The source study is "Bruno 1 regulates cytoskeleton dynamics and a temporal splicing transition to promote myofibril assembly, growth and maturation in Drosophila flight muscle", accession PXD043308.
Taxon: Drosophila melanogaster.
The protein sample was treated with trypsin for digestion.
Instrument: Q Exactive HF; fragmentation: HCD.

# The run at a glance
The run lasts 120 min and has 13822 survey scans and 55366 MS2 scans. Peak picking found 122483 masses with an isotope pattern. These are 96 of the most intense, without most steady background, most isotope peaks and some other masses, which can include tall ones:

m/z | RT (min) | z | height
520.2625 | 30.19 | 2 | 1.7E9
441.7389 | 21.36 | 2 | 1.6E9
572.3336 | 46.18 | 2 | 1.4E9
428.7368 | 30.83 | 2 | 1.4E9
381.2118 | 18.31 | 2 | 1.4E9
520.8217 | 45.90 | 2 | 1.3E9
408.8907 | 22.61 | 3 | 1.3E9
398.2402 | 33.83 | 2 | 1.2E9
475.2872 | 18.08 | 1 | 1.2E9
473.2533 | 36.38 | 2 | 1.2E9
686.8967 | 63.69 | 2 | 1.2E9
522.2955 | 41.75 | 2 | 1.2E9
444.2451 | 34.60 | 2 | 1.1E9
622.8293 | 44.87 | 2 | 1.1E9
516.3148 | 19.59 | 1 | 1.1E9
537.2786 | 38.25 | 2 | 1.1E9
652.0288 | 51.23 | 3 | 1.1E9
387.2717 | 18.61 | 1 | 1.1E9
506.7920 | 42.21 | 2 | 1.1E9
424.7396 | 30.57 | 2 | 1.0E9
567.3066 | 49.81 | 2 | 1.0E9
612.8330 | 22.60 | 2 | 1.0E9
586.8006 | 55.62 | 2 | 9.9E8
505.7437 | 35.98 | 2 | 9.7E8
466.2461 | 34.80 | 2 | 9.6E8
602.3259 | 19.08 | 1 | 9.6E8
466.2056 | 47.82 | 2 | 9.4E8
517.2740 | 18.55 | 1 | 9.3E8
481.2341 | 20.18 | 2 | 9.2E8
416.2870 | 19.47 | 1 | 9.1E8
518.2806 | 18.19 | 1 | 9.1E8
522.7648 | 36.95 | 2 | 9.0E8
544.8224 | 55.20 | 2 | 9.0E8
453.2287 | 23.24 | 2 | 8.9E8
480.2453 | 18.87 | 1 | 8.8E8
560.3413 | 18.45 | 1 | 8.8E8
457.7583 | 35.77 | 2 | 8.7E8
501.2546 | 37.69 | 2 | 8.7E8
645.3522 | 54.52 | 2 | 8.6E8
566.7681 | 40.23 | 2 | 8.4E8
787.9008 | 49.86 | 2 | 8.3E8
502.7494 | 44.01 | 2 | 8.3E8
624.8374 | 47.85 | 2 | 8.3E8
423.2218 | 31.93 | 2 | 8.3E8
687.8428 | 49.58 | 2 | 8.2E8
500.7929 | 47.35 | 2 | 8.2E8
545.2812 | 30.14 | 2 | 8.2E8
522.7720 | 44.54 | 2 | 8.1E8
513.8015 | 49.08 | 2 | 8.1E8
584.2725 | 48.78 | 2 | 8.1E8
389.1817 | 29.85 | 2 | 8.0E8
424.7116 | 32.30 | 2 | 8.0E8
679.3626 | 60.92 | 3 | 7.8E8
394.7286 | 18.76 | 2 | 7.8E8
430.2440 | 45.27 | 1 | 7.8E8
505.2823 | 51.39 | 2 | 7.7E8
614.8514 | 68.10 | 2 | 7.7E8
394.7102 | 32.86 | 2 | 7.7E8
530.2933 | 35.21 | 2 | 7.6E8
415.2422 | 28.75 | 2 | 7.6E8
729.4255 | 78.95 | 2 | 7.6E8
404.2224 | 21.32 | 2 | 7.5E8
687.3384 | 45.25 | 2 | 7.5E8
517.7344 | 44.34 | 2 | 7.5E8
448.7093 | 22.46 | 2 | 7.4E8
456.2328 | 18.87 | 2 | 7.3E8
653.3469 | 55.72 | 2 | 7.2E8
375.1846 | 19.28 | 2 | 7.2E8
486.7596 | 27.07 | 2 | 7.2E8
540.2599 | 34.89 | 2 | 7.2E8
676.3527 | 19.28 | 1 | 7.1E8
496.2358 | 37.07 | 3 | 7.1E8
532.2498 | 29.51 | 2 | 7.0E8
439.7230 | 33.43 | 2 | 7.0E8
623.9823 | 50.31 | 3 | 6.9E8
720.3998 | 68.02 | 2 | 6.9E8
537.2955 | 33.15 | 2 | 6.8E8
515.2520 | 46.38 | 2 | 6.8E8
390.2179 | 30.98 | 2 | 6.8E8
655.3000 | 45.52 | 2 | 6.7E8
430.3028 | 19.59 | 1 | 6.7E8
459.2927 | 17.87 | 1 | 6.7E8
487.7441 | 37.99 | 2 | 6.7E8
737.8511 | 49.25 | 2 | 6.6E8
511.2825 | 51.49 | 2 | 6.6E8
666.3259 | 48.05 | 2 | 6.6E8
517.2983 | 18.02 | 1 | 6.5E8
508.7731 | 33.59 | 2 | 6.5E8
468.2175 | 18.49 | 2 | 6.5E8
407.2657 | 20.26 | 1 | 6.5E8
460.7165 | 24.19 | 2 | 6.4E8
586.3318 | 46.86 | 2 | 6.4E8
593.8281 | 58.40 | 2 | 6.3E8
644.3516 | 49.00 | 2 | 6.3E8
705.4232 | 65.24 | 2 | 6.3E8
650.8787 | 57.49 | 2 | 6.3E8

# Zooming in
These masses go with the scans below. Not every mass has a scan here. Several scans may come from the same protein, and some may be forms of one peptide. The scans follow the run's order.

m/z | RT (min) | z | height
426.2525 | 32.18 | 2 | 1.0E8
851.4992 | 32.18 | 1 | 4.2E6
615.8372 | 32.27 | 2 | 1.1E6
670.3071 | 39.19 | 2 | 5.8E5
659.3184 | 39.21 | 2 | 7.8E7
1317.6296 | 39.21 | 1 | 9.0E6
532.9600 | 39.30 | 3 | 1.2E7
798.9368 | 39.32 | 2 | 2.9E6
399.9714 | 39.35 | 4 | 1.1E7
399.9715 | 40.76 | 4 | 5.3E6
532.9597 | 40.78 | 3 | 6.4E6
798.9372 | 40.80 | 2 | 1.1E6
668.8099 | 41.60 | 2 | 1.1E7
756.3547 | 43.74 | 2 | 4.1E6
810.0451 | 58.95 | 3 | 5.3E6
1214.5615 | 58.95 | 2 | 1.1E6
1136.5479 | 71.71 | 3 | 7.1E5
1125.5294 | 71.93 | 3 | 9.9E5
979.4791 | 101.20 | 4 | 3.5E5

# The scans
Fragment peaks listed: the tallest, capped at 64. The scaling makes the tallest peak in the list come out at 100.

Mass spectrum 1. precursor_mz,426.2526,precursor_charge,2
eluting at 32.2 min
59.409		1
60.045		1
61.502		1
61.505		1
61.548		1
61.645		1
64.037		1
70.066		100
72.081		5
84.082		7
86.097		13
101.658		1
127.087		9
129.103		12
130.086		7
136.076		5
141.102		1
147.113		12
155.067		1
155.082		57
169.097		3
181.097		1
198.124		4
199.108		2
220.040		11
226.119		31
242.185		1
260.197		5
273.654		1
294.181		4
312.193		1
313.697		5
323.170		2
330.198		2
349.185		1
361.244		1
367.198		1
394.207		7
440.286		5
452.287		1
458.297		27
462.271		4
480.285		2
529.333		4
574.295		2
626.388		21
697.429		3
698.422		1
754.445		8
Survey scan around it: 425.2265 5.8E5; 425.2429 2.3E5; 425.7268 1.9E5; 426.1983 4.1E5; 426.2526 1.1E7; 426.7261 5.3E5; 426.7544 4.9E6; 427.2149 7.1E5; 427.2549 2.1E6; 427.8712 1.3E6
Peak identities: 147.113: y1+ | 260.197: y2+ | 361.244: y3+ | 458.297: y4+ | 529.333: y5+ | 626.388: y6+ | 313.697: y6++ | 697.429: y7+ | 754.445: y8+ | 155.082: b2+ | 226.119: b3+ | 323.170: b4+ | 394.207: b5+ | 129.103: y1-H2O+ | 130.086: y1-NH3+ | 242.185: y2-H2O+ | 440.286: y4-H2O+ | 574.295: b7-H2O+ | 127.087: a2+ | 198.124: a3+ | 141.102: internal AP-CO | 169.097: internal AP | 181.097: internal PT-H2O | 199.108: internal PT | 294.181: internal PTL-H2O | 312.193: internal PTL | 367.198: internal PAPT | 480.285: internal PAPTL | 70.066: imm(P) | 84.082: imm(K-NH3) | 86.097: imm(L/I)
Top candidate: PGAPAPTLK, confident
From: Succinate dehydrogenase [ubiquinone] flavoprotein subunit, mitochondrial (SdhA, Q94523)

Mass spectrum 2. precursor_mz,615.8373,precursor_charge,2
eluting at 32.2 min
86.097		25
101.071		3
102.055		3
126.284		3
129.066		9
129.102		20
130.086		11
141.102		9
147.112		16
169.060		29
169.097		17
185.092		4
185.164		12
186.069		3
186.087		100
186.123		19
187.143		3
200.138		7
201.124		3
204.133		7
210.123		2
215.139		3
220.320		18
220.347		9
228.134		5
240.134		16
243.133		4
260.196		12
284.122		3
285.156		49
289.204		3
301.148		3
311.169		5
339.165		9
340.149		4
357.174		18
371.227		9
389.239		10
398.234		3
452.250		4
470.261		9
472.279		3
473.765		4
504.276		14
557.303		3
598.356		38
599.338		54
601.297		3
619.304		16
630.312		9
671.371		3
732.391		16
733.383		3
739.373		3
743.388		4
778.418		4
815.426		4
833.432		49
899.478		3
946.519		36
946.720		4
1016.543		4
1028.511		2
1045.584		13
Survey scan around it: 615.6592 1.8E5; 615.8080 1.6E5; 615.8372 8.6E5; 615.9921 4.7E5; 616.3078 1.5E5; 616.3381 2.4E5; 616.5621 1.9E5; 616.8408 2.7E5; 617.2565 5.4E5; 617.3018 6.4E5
Peak identities: 147.112: y1+ | 204.133: y2+ | 504.276: y4+ | 619.304: y5+ | 732.391: y6+ | 833.432: y7+ | 946.519: y8+ | 473.765: y8++ | 1045.584: y9+ | 186.087: b2+ | 285.156: b3+ | 398.234: b4+ | 129.102: y1-H2O+ | 130.086: y1-NH3+ | 186.123: y2-H2O+ | 301.148: y3-H2O+ | 601.297: y5-H2O+ | 815.426: y7-H2O+ | 169.060: b2-NH3+ | 187.143: internal IT-CO | 200.138: internal QV-CO | 215.139: internal IT | 228.134: internal QV | 86.097: imm(L/I) | 101.071: imm(Q)
Top candidate: GQVITIDK[+57.0215]DGK, likely
From: Succinate dehydrogenase [ubiquinone] flavoprotein subunit, mitochondrial (SdhA, Q94523), if the peptide is right

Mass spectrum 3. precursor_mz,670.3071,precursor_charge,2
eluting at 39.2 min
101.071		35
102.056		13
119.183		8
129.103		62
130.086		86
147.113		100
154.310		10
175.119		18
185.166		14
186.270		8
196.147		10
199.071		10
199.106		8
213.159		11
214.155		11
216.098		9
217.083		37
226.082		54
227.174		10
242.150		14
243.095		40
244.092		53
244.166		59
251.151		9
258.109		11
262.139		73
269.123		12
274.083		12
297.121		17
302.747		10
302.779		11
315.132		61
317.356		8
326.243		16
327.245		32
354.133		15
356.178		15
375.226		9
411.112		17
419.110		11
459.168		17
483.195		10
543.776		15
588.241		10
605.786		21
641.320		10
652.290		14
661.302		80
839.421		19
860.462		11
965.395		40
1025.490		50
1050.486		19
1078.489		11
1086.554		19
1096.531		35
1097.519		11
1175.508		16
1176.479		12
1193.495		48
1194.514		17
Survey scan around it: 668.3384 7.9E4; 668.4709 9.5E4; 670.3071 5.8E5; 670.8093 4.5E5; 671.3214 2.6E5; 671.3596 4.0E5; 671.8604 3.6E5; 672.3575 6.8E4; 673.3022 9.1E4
Peak identities: 147.113: y1+ | 262.139: y2+ | 375.226: y3+ | 1025.490: y10+ | 1096.531: y11+ | 605.786: y12++ | 244.092: b2+ | 315.132: b3+ | 965.395: b10+ | 1078.489: b11+ | 1193.495: b12+ | 129.103: y1-H2O+ | 130.086: y1-NH3+ | 226.082: b2-H2O+ | 297.121: b3-H2O+ | 1175.508: b12-H2O+ | 1176.479: b12-NH3+ | 102.056: a1+ | 216.098: a2+ | 1050.486: a11+ | 661.302: parent-H2O++
Top candidate: ENAGEASVANLDK with a sodium ion in place of a proton (+21.982 Da) (unlocalised), probable
From: Succinate dehydrogenase [ubiquinone] flavoprotein subunit, mitochondrial (SdhA, Q94523)

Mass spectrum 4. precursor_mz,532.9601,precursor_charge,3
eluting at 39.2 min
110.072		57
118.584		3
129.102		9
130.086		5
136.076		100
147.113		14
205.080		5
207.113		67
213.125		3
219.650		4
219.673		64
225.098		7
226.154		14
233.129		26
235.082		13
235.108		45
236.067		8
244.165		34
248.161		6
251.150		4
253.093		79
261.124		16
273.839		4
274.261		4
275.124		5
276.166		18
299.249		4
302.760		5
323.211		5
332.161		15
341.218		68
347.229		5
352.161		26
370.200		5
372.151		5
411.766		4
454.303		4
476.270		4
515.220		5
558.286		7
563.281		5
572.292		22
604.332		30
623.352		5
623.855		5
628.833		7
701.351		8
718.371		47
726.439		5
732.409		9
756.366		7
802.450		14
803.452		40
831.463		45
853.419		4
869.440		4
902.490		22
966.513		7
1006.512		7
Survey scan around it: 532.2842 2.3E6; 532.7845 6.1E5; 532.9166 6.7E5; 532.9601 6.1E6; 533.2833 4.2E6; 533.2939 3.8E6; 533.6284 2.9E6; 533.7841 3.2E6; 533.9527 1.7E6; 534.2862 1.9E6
Peak identities: 147.113: y1+ | 244.165: y2+ | 341.218: y3+ | 454.303: y4+ | 623.352: y10++ | 253.093: b2+ | 352.161: b3+ | 515.220: b4+ | 756.366: b6+ | 1006.512: b8+ | 572.292: b9++ | 628.833: b10++ | 129.102: y1-H2O+ | 130.086: y1-NH3+ | 226.154: y2-H2O+ | 235.082: b2-H2O+ | 563.281: b9-H2O++ | 225.098: a2+ | 251.150: internal LH | 275.124: internal HH | 110.072: imm(H) | 136.076: imm(Y) | 623.855: y10++ isotope
Top candidate: DHVYLQLHHLPPK, confident
From: Succinate dehydrogenase [ubiquinone] flavoprotein subunit, mitochondrial (SdhA, Q94523)

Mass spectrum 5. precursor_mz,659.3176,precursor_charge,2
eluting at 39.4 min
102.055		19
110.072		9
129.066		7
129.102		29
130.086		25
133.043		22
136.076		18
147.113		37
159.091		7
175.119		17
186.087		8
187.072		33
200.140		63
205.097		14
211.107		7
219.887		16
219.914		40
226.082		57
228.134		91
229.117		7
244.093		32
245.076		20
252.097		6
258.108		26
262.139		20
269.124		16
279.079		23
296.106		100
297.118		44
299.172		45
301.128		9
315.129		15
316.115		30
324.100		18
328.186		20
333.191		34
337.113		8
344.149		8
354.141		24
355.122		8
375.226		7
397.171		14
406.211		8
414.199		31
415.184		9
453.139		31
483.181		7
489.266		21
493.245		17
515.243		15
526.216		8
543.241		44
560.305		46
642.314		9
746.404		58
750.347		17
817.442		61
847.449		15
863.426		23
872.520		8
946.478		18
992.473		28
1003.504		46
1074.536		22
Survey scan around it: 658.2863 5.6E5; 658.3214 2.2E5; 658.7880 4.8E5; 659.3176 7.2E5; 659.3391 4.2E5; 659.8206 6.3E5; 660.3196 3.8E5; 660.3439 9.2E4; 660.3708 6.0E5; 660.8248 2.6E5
Compared with scan 3, this peptide measures about 21.98 Da lighter. Recurring here: scan 3's b2+, b3+, y1+, y2+ and y3+. Moved by the same mass: scan 3's y10+ to 1003.504, y11+ to 1074.536.
Peak identities: 147.113: y1+ | 262.139: y2+ | 375.226: y3+ | 489.266: y4+ | 560.305: y5+ | 746.404: y7+ | 817.442: y8+ | 946.478: y9+ | 1003.504: y10+ | 1074.536: y11+ | 244.093: b2+ | 315.129: b3+ | 129.102: y1-H2O+ | 130.086: y1-NH3+ | 493.245: y10-H2O++ | 226.082: b2-H2O+ | 297.118: b3-H2O+ | 354.141: b4-H2O+ | 355.122: b4-NH3+ | 483.181: b5-H2O+ | 102.055: a1+ | 258.108: internal AGE | 299.172: internal ANL | 414.199: internal ANLD
Top candidate: ENAGEASVANLDK, confident
From: Succinate dehydrogenase [ubiquinone] flavoprotein subunit, mitochondrial (SdhA, Q94523)

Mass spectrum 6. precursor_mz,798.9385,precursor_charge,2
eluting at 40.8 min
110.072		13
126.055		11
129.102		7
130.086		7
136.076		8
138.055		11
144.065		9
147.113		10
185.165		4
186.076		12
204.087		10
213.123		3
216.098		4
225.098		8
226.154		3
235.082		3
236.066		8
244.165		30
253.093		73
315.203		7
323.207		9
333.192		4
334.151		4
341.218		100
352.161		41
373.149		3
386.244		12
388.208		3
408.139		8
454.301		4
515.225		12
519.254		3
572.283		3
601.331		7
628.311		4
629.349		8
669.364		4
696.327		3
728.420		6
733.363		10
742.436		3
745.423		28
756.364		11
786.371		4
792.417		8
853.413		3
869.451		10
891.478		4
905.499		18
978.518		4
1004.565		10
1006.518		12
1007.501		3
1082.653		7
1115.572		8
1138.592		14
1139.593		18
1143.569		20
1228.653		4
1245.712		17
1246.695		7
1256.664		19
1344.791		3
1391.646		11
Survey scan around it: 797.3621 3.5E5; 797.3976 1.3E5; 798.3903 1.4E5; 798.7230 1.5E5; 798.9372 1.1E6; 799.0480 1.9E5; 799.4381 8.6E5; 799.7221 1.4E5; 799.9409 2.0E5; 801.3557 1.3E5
The same neutral mass as scan 4, in a different charge state, but 2 min later. Shared peaks include scan 4's b4+, b6+, b8+, b9++, y1+, y2+, y3+ and y4+.
Peak identities: 147.113: y1+ | 244.165: y2+ | 341.218: y3+ | 454.301: y4+ | 728.420: y6+ | 1082.653: y9+ | 1245.712: y10+ | 253.093: b2+ | 352.161: b3+ | 515.225: b4+ | 628.311: b5+ | 756.364: b6+ | 869.451: b7+ | 1006.518: b8+ | 1143.569: b9+ | 572.283: b9++ | 1256.664: b10+ | 129.102: y1-H2O+ | 130.086: y1-NH3+ | 226.154: y2-H2O+ | 323.207: y3-H2O+ | 235.082: b2-H2O+ | 334.151: b3-H2O+ | 225.098: a2+ | 978.518: a8+ | 1115.572: a9+ | 1228.653: a10+ | 388.208: internal LHH | 110.072: imm(H) | 136.076: imm(Y)
Top candidate: DHVYLQLHHLPPK, confident
From: Succinate dehydrogenase [ubiquinone] flavoprotein subunit, mitochondrial (SdhA, Q94523)

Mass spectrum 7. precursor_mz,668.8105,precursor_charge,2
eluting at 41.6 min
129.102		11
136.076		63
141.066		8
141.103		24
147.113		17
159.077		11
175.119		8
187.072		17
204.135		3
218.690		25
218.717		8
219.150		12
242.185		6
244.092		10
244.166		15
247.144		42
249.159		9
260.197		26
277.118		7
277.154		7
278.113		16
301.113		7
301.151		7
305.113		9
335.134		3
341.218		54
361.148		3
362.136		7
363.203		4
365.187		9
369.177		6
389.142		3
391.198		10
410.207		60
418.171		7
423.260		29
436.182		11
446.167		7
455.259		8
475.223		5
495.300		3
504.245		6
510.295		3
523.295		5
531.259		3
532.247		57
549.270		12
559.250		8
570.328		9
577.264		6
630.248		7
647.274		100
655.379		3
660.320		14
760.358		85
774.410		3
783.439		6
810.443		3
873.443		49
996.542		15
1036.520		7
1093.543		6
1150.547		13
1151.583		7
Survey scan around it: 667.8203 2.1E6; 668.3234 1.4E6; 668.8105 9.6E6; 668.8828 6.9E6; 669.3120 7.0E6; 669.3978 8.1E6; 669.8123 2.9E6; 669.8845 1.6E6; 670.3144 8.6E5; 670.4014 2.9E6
Peak identities: 175.119: y1+ | 475.223: y4+ | 532.247: y5+ | 647.274: y6+ | 760.358: y7+ | 873.443: y8+ | 1150.547: y11+ | 187.072: b2+ | 244.092: b3+ | 301.113: b4+ | 577.264: b6+ | 630.248: y6-NH3+ | 446.167: b5-H2O+ | 559.250: b6-H2O+ | 159.077: a2+ | 549.270: a6+ | 249.159: internal YL-CO | 277.154: internal YL | 278.113: internal GGY | 391.198: internal GGYL | 136.076: imm(Y)
Top candidate: GEGGYLIN[+0.9840]GNGER, confident
From: Succinate dehydrogenase [ubiquinone] flavoprotein subunit, mitochondrial (SdhA, Q94523)

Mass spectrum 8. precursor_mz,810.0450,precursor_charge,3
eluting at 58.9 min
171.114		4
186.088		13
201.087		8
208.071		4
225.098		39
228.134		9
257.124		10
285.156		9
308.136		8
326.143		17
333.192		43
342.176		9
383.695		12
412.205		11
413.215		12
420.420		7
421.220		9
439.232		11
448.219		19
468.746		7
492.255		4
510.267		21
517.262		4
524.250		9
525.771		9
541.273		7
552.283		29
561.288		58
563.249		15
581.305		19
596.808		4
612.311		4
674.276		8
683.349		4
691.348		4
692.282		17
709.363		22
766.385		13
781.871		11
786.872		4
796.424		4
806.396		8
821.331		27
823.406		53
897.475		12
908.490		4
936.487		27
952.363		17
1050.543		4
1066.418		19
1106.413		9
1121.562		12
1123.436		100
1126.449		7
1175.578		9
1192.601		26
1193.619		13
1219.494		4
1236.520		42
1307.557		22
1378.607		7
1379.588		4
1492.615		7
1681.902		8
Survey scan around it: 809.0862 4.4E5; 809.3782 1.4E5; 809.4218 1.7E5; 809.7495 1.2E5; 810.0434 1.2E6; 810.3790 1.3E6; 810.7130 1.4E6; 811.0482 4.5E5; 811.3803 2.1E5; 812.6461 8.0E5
Peak identities: 333.192: y2+ | 448.219: y3+ | 563.249: y4+ | 692.282: y5+ | 821.331: y6+ | 952.363: y7+ | 1066.418: y8+ | 1123.436: y9+ | 1236.520: y10+ | 1307.557: y11+ | 1378.607: y12+ | 225.098: b2+ | 326.143: b3+ | 439.232: b4+ | 510.267: b5+ | 581.305: b6+ | 709.363: b7+ | 766.385: b8+ | 383.695: b8++ | 823.406: b9+ | 412.205: b9++ | 936.487: b10+ | 468.746: b10++ | 1050.543: b11+ | 525.771: b11++ | 1121.562: b12+ | 561.288: b12++ | 1192.601: b13+ | 596.808: b13++ | 674.276: y5-H2O+ | 1106.413: y9-NH3+ | 1219.494: y10-NH3+ | 308.136: b3-H2O+ | 421.220: b4-H2O+ | 492.255: b5-H2O+ | 691.348: b7-H2O+ | 517.262: b11-NH3++ | 552.283: b12-H2O++ | 1175.578: b13-NH3+ | 908.490: a10+ | 171.114: internal GI | 186.088: internal QG | 228.134: internal IN | 257.124: internal AQG | 285.156: internal GIN | 342.176: internal GGIN
Top candidate: SHTIAAQGGINAALGNMEEDDWK, confident
From: Succinate dehydrogenase [ubiquinone] flavoprotein subunit, mitochondrial (SdhA, Q94523)

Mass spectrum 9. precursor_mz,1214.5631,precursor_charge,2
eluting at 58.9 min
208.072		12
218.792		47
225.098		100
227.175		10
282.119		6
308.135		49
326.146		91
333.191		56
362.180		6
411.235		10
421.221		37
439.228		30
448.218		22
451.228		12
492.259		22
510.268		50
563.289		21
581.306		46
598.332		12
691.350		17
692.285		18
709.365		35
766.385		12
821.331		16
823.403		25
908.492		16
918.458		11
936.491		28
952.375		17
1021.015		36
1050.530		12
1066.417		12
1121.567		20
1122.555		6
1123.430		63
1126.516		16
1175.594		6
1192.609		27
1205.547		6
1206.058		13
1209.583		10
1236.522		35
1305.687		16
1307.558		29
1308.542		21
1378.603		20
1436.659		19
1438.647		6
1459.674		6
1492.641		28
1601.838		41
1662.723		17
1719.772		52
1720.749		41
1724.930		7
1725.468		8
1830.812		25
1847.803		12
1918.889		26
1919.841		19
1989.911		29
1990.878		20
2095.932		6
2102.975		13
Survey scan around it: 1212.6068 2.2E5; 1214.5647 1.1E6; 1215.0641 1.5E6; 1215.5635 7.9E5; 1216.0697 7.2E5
Same neutral mass as scan 8, at another charge and at about the same time. The peaks in common include that scan's y5+, y6+, y7+, y8+, y9+, y10+, y11+ and y12+.
Peak identities: 333.191: y2+ | 448.218: y3+ | 692.285: y5+ | 821.331: y6+ | 952.375: y7+ | 1066.417: y8+ | 1123.430: y9+ | 1236.522: y10+ | 1307.558: y11+ | 1378.603: y12+ | 1492.641: y13+ | 1662.723: y15+ | 1719.772: y16+ | 1847.803: y17+ | 1918.889: y18+ | 1989.911: y19+ | 2102.975: y20+ | 225.098: b2+ | 326.146: b3+ | 439.228: b4+ | 510.268: b5+ | 581.306: b6+ | 709.365: b7+ | 766.385: b8+ | 823.403: b9+ | 936.491: b10+ | 1050.530: b11+ | 1121.567: b12+ | 1192.609: b13+ | 1305.687: b14+ | 2095.932: b21+ | 1830.812: y17-NH3+ | 308.135: b3-H2O+ | 421.221: b4-H2O+ | 492.259: b5-H2O+ | 563.289: b6-H2O+ | 691.350: b7-H2O+ | 1175.594: b13-NH3+ | 411.235: a4+ | 908.492: a10+ | 1205.547: parent-H2O++ | 1206.058: parent-NH3++
Top candidate: SHTIAAQGGINAALGNMEEDDWK, confident
From: Succinate dehydrogenase [ubiquinone] flavoprotein subunit, mitochondrial (SdhA, Q94523)

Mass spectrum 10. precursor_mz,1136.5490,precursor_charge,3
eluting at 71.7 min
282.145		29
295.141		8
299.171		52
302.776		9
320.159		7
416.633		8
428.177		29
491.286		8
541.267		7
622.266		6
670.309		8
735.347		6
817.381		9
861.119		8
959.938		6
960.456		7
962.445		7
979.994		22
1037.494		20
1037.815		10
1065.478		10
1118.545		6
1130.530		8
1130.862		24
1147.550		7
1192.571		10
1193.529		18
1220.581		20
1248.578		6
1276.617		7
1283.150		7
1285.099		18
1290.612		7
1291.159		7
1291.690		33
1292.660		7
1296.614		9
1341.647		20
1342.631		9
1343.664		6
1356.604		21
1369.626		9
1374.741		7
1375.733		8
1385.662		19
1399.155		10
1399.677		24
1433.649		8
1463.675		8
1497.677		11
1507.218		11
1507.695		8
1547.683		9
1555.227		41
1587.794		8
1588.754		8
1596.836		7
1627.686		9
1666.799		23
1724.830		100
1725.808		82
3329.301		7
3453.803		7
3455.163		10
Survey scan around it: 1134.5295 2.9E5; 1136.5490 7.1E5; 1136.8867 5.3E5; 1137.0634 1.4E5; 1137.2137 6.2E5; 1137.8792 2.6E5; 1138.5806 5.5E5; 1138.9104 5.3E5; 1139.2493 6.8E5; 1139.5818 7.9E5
Peak identities: 622.266: y5+ | 735.347: y6+ | 1065.478: y9+ | 1193.529: y11+ | 1356.604: y12+ | 1724.830: y16+ | 959.938: y17++ | 1220.581: y21++ | 1285.099: y22++ | 1341.647: y23++ | 1399.155: y24++ | 1555.227: y27++ | 299.171: b3+ | 1497.677: y26-H2O++ | 282.145: b3-NH3+ | 1666.799: b14-NH3+ | 1130.530: parent-H2O+++ | 1130.862: parent-NH3+++ | 428.177: internal PSQD
Top candidate: QGLPSQDLEFVQFH[+57.0215]PTGIYGAGC[+57.0215]LITEGC[+57.0215]R, unlikely
From: Succinate dehydrogenase [ubiquinone] flavoprotein subunit, mitochondrial (SdhA, Q94523), if the peptide is right

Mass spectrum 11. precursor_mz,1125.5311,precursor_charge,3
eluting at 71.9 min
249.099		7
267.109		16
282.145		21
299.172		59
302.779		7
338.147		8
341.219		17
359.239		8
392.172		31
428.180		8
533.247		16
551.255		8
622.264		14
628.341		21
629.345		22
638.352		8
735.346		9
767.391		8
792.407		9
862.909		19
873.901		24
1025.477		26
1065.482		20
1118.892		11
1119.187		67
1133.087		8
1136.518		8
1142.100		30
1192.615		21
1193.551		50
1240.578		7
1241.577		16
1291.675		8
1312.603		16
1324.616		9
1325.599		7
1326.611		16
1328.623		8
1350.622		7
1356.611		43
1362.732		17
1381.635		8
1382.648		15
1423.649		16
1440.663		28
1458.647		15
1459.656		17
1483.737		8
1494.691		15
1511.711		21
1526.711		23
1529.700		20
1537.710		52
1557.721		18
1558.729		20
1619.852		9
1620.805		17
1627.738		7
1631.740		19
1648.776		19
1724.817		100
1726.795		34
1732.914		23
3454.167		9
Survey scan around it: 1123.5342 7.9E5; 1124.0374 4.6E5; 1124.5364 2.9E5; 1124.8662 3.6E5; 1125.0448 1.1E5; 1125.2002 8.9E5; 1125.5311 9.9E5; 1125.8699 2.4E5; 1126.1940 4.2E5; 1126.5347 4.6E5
Peak identities: 392.172: y3+ | 622.264: y5+ | 735.346: y6+ | 1065.482: y9+ | 533.247: y9++ | 1136.518: y10+ | 1193.551: y11+ | 1356.611: y12+ | 1526.711: y14+ | 1627.738: y15+ | 1724.817: y16+ | 862.909: y16++ | 1382.648: y24++ | 299.172: b3+ | 1529.700: y27-H2O++ | 282.145: b3-NH3+ | 1511.711: b28-H2O++
Top candidate: QGLPSQDLEFVQFHPTGIYGAGC[+57.0215]LITEGC[+57.0215]R plus an aluminium ion in place of three protons (+23.958 Da), site not determined, possible
From: Succinate dehydrogenase [ubiquinone] flavoprotein subunit, mitochondrial (SdhA, Q94523), if the peptide is right

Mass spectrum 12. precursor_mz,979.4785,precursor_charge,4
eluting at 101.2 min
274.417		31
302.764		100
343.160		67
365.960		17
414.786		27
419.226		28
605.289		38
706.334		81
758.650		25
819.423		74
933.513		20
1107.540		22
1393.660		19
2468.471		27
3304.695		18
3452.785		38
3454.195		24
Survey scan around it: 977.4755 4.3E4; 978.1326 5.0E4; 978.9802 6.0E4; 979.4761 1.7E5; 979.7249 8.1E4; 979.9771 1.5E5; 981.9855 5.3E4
Peak identities: none made
Top candidate: no peptide assigned

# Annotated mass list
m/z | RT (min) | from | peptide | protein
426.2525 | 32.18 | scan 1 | PGAPAPTLK | SdhA
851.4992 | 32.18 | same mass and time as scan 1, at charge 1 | PGAPAPTLK | SdhA
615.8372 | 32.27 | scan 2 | GQVITIDK[+57.0215]DGK (uncertain) | SdhA, if the peptide is right
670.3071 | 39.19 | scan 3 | ENAGEASVANLDK with a sodium ion in place of a proton (+21.982 Da); the site is not settled | SdhA
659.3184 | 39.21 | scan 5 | ENAGEASVANLDK | SdhA
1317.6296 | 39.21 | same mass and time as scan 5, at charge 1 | ENAGEASVANLDK | SdhA
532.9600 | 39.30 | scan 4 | DHVYLQLHHLPPK | SdhA
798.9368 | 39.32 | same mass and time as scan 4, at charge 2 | DHVYLQLHHLPPK | SdhA
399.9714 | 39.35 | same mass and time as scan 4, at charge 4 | DHVYLQLHHLPPK | SdhA
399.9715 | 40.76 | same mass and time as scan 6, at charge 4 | DHVYLQLHHLPPK | SdhA
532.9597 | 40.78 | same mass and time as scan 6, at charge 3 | DHVYLQLHHLPPK | SdhA
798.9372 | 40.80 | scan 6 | DHVYLQLHHLPPK | SdhA
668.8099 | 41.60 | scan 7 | GEGGYLIN[+0.9840]GNGER | SdhA
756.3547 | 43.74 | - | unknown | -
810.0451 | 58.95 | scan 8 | SHTIAAQGGINAALGNMEEDDWK | SdhA
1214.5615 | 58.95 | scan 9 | SHTIAAQGGINAALGNMEEDDWK | SdhA
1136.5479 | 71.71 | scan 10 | QGLPSQDLEFVQFH[+57.0215]PTGIYGAGC[+57.0215]LITEGC[+57.0215]R (only a guess) | SdhA, if the peptide is right
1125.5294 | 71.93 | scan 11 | QGLPSQDLEFVQFHPTGIYGAGC[+57.0215]LITEGC[+57.0215]R + an aluminium ion in place of three protons (+23.958 Da) (site open) (only a guess) | SdhA, if the peptide is right
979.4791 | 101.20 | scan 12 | unknown | -

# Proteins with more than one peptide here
- Scans 1, 3, 4, 5, 6, 7, 8 and 9: 5 peptides of Succinate dehydrogenase [ubiquinone] flavoprotein subunit, mitochondrial (SdhA, Q94523). These scans cover residues 95-117, 310-322, 359-371 and 475-496 of its 661 residues. Scans 2, 10 and 11 may belong here too.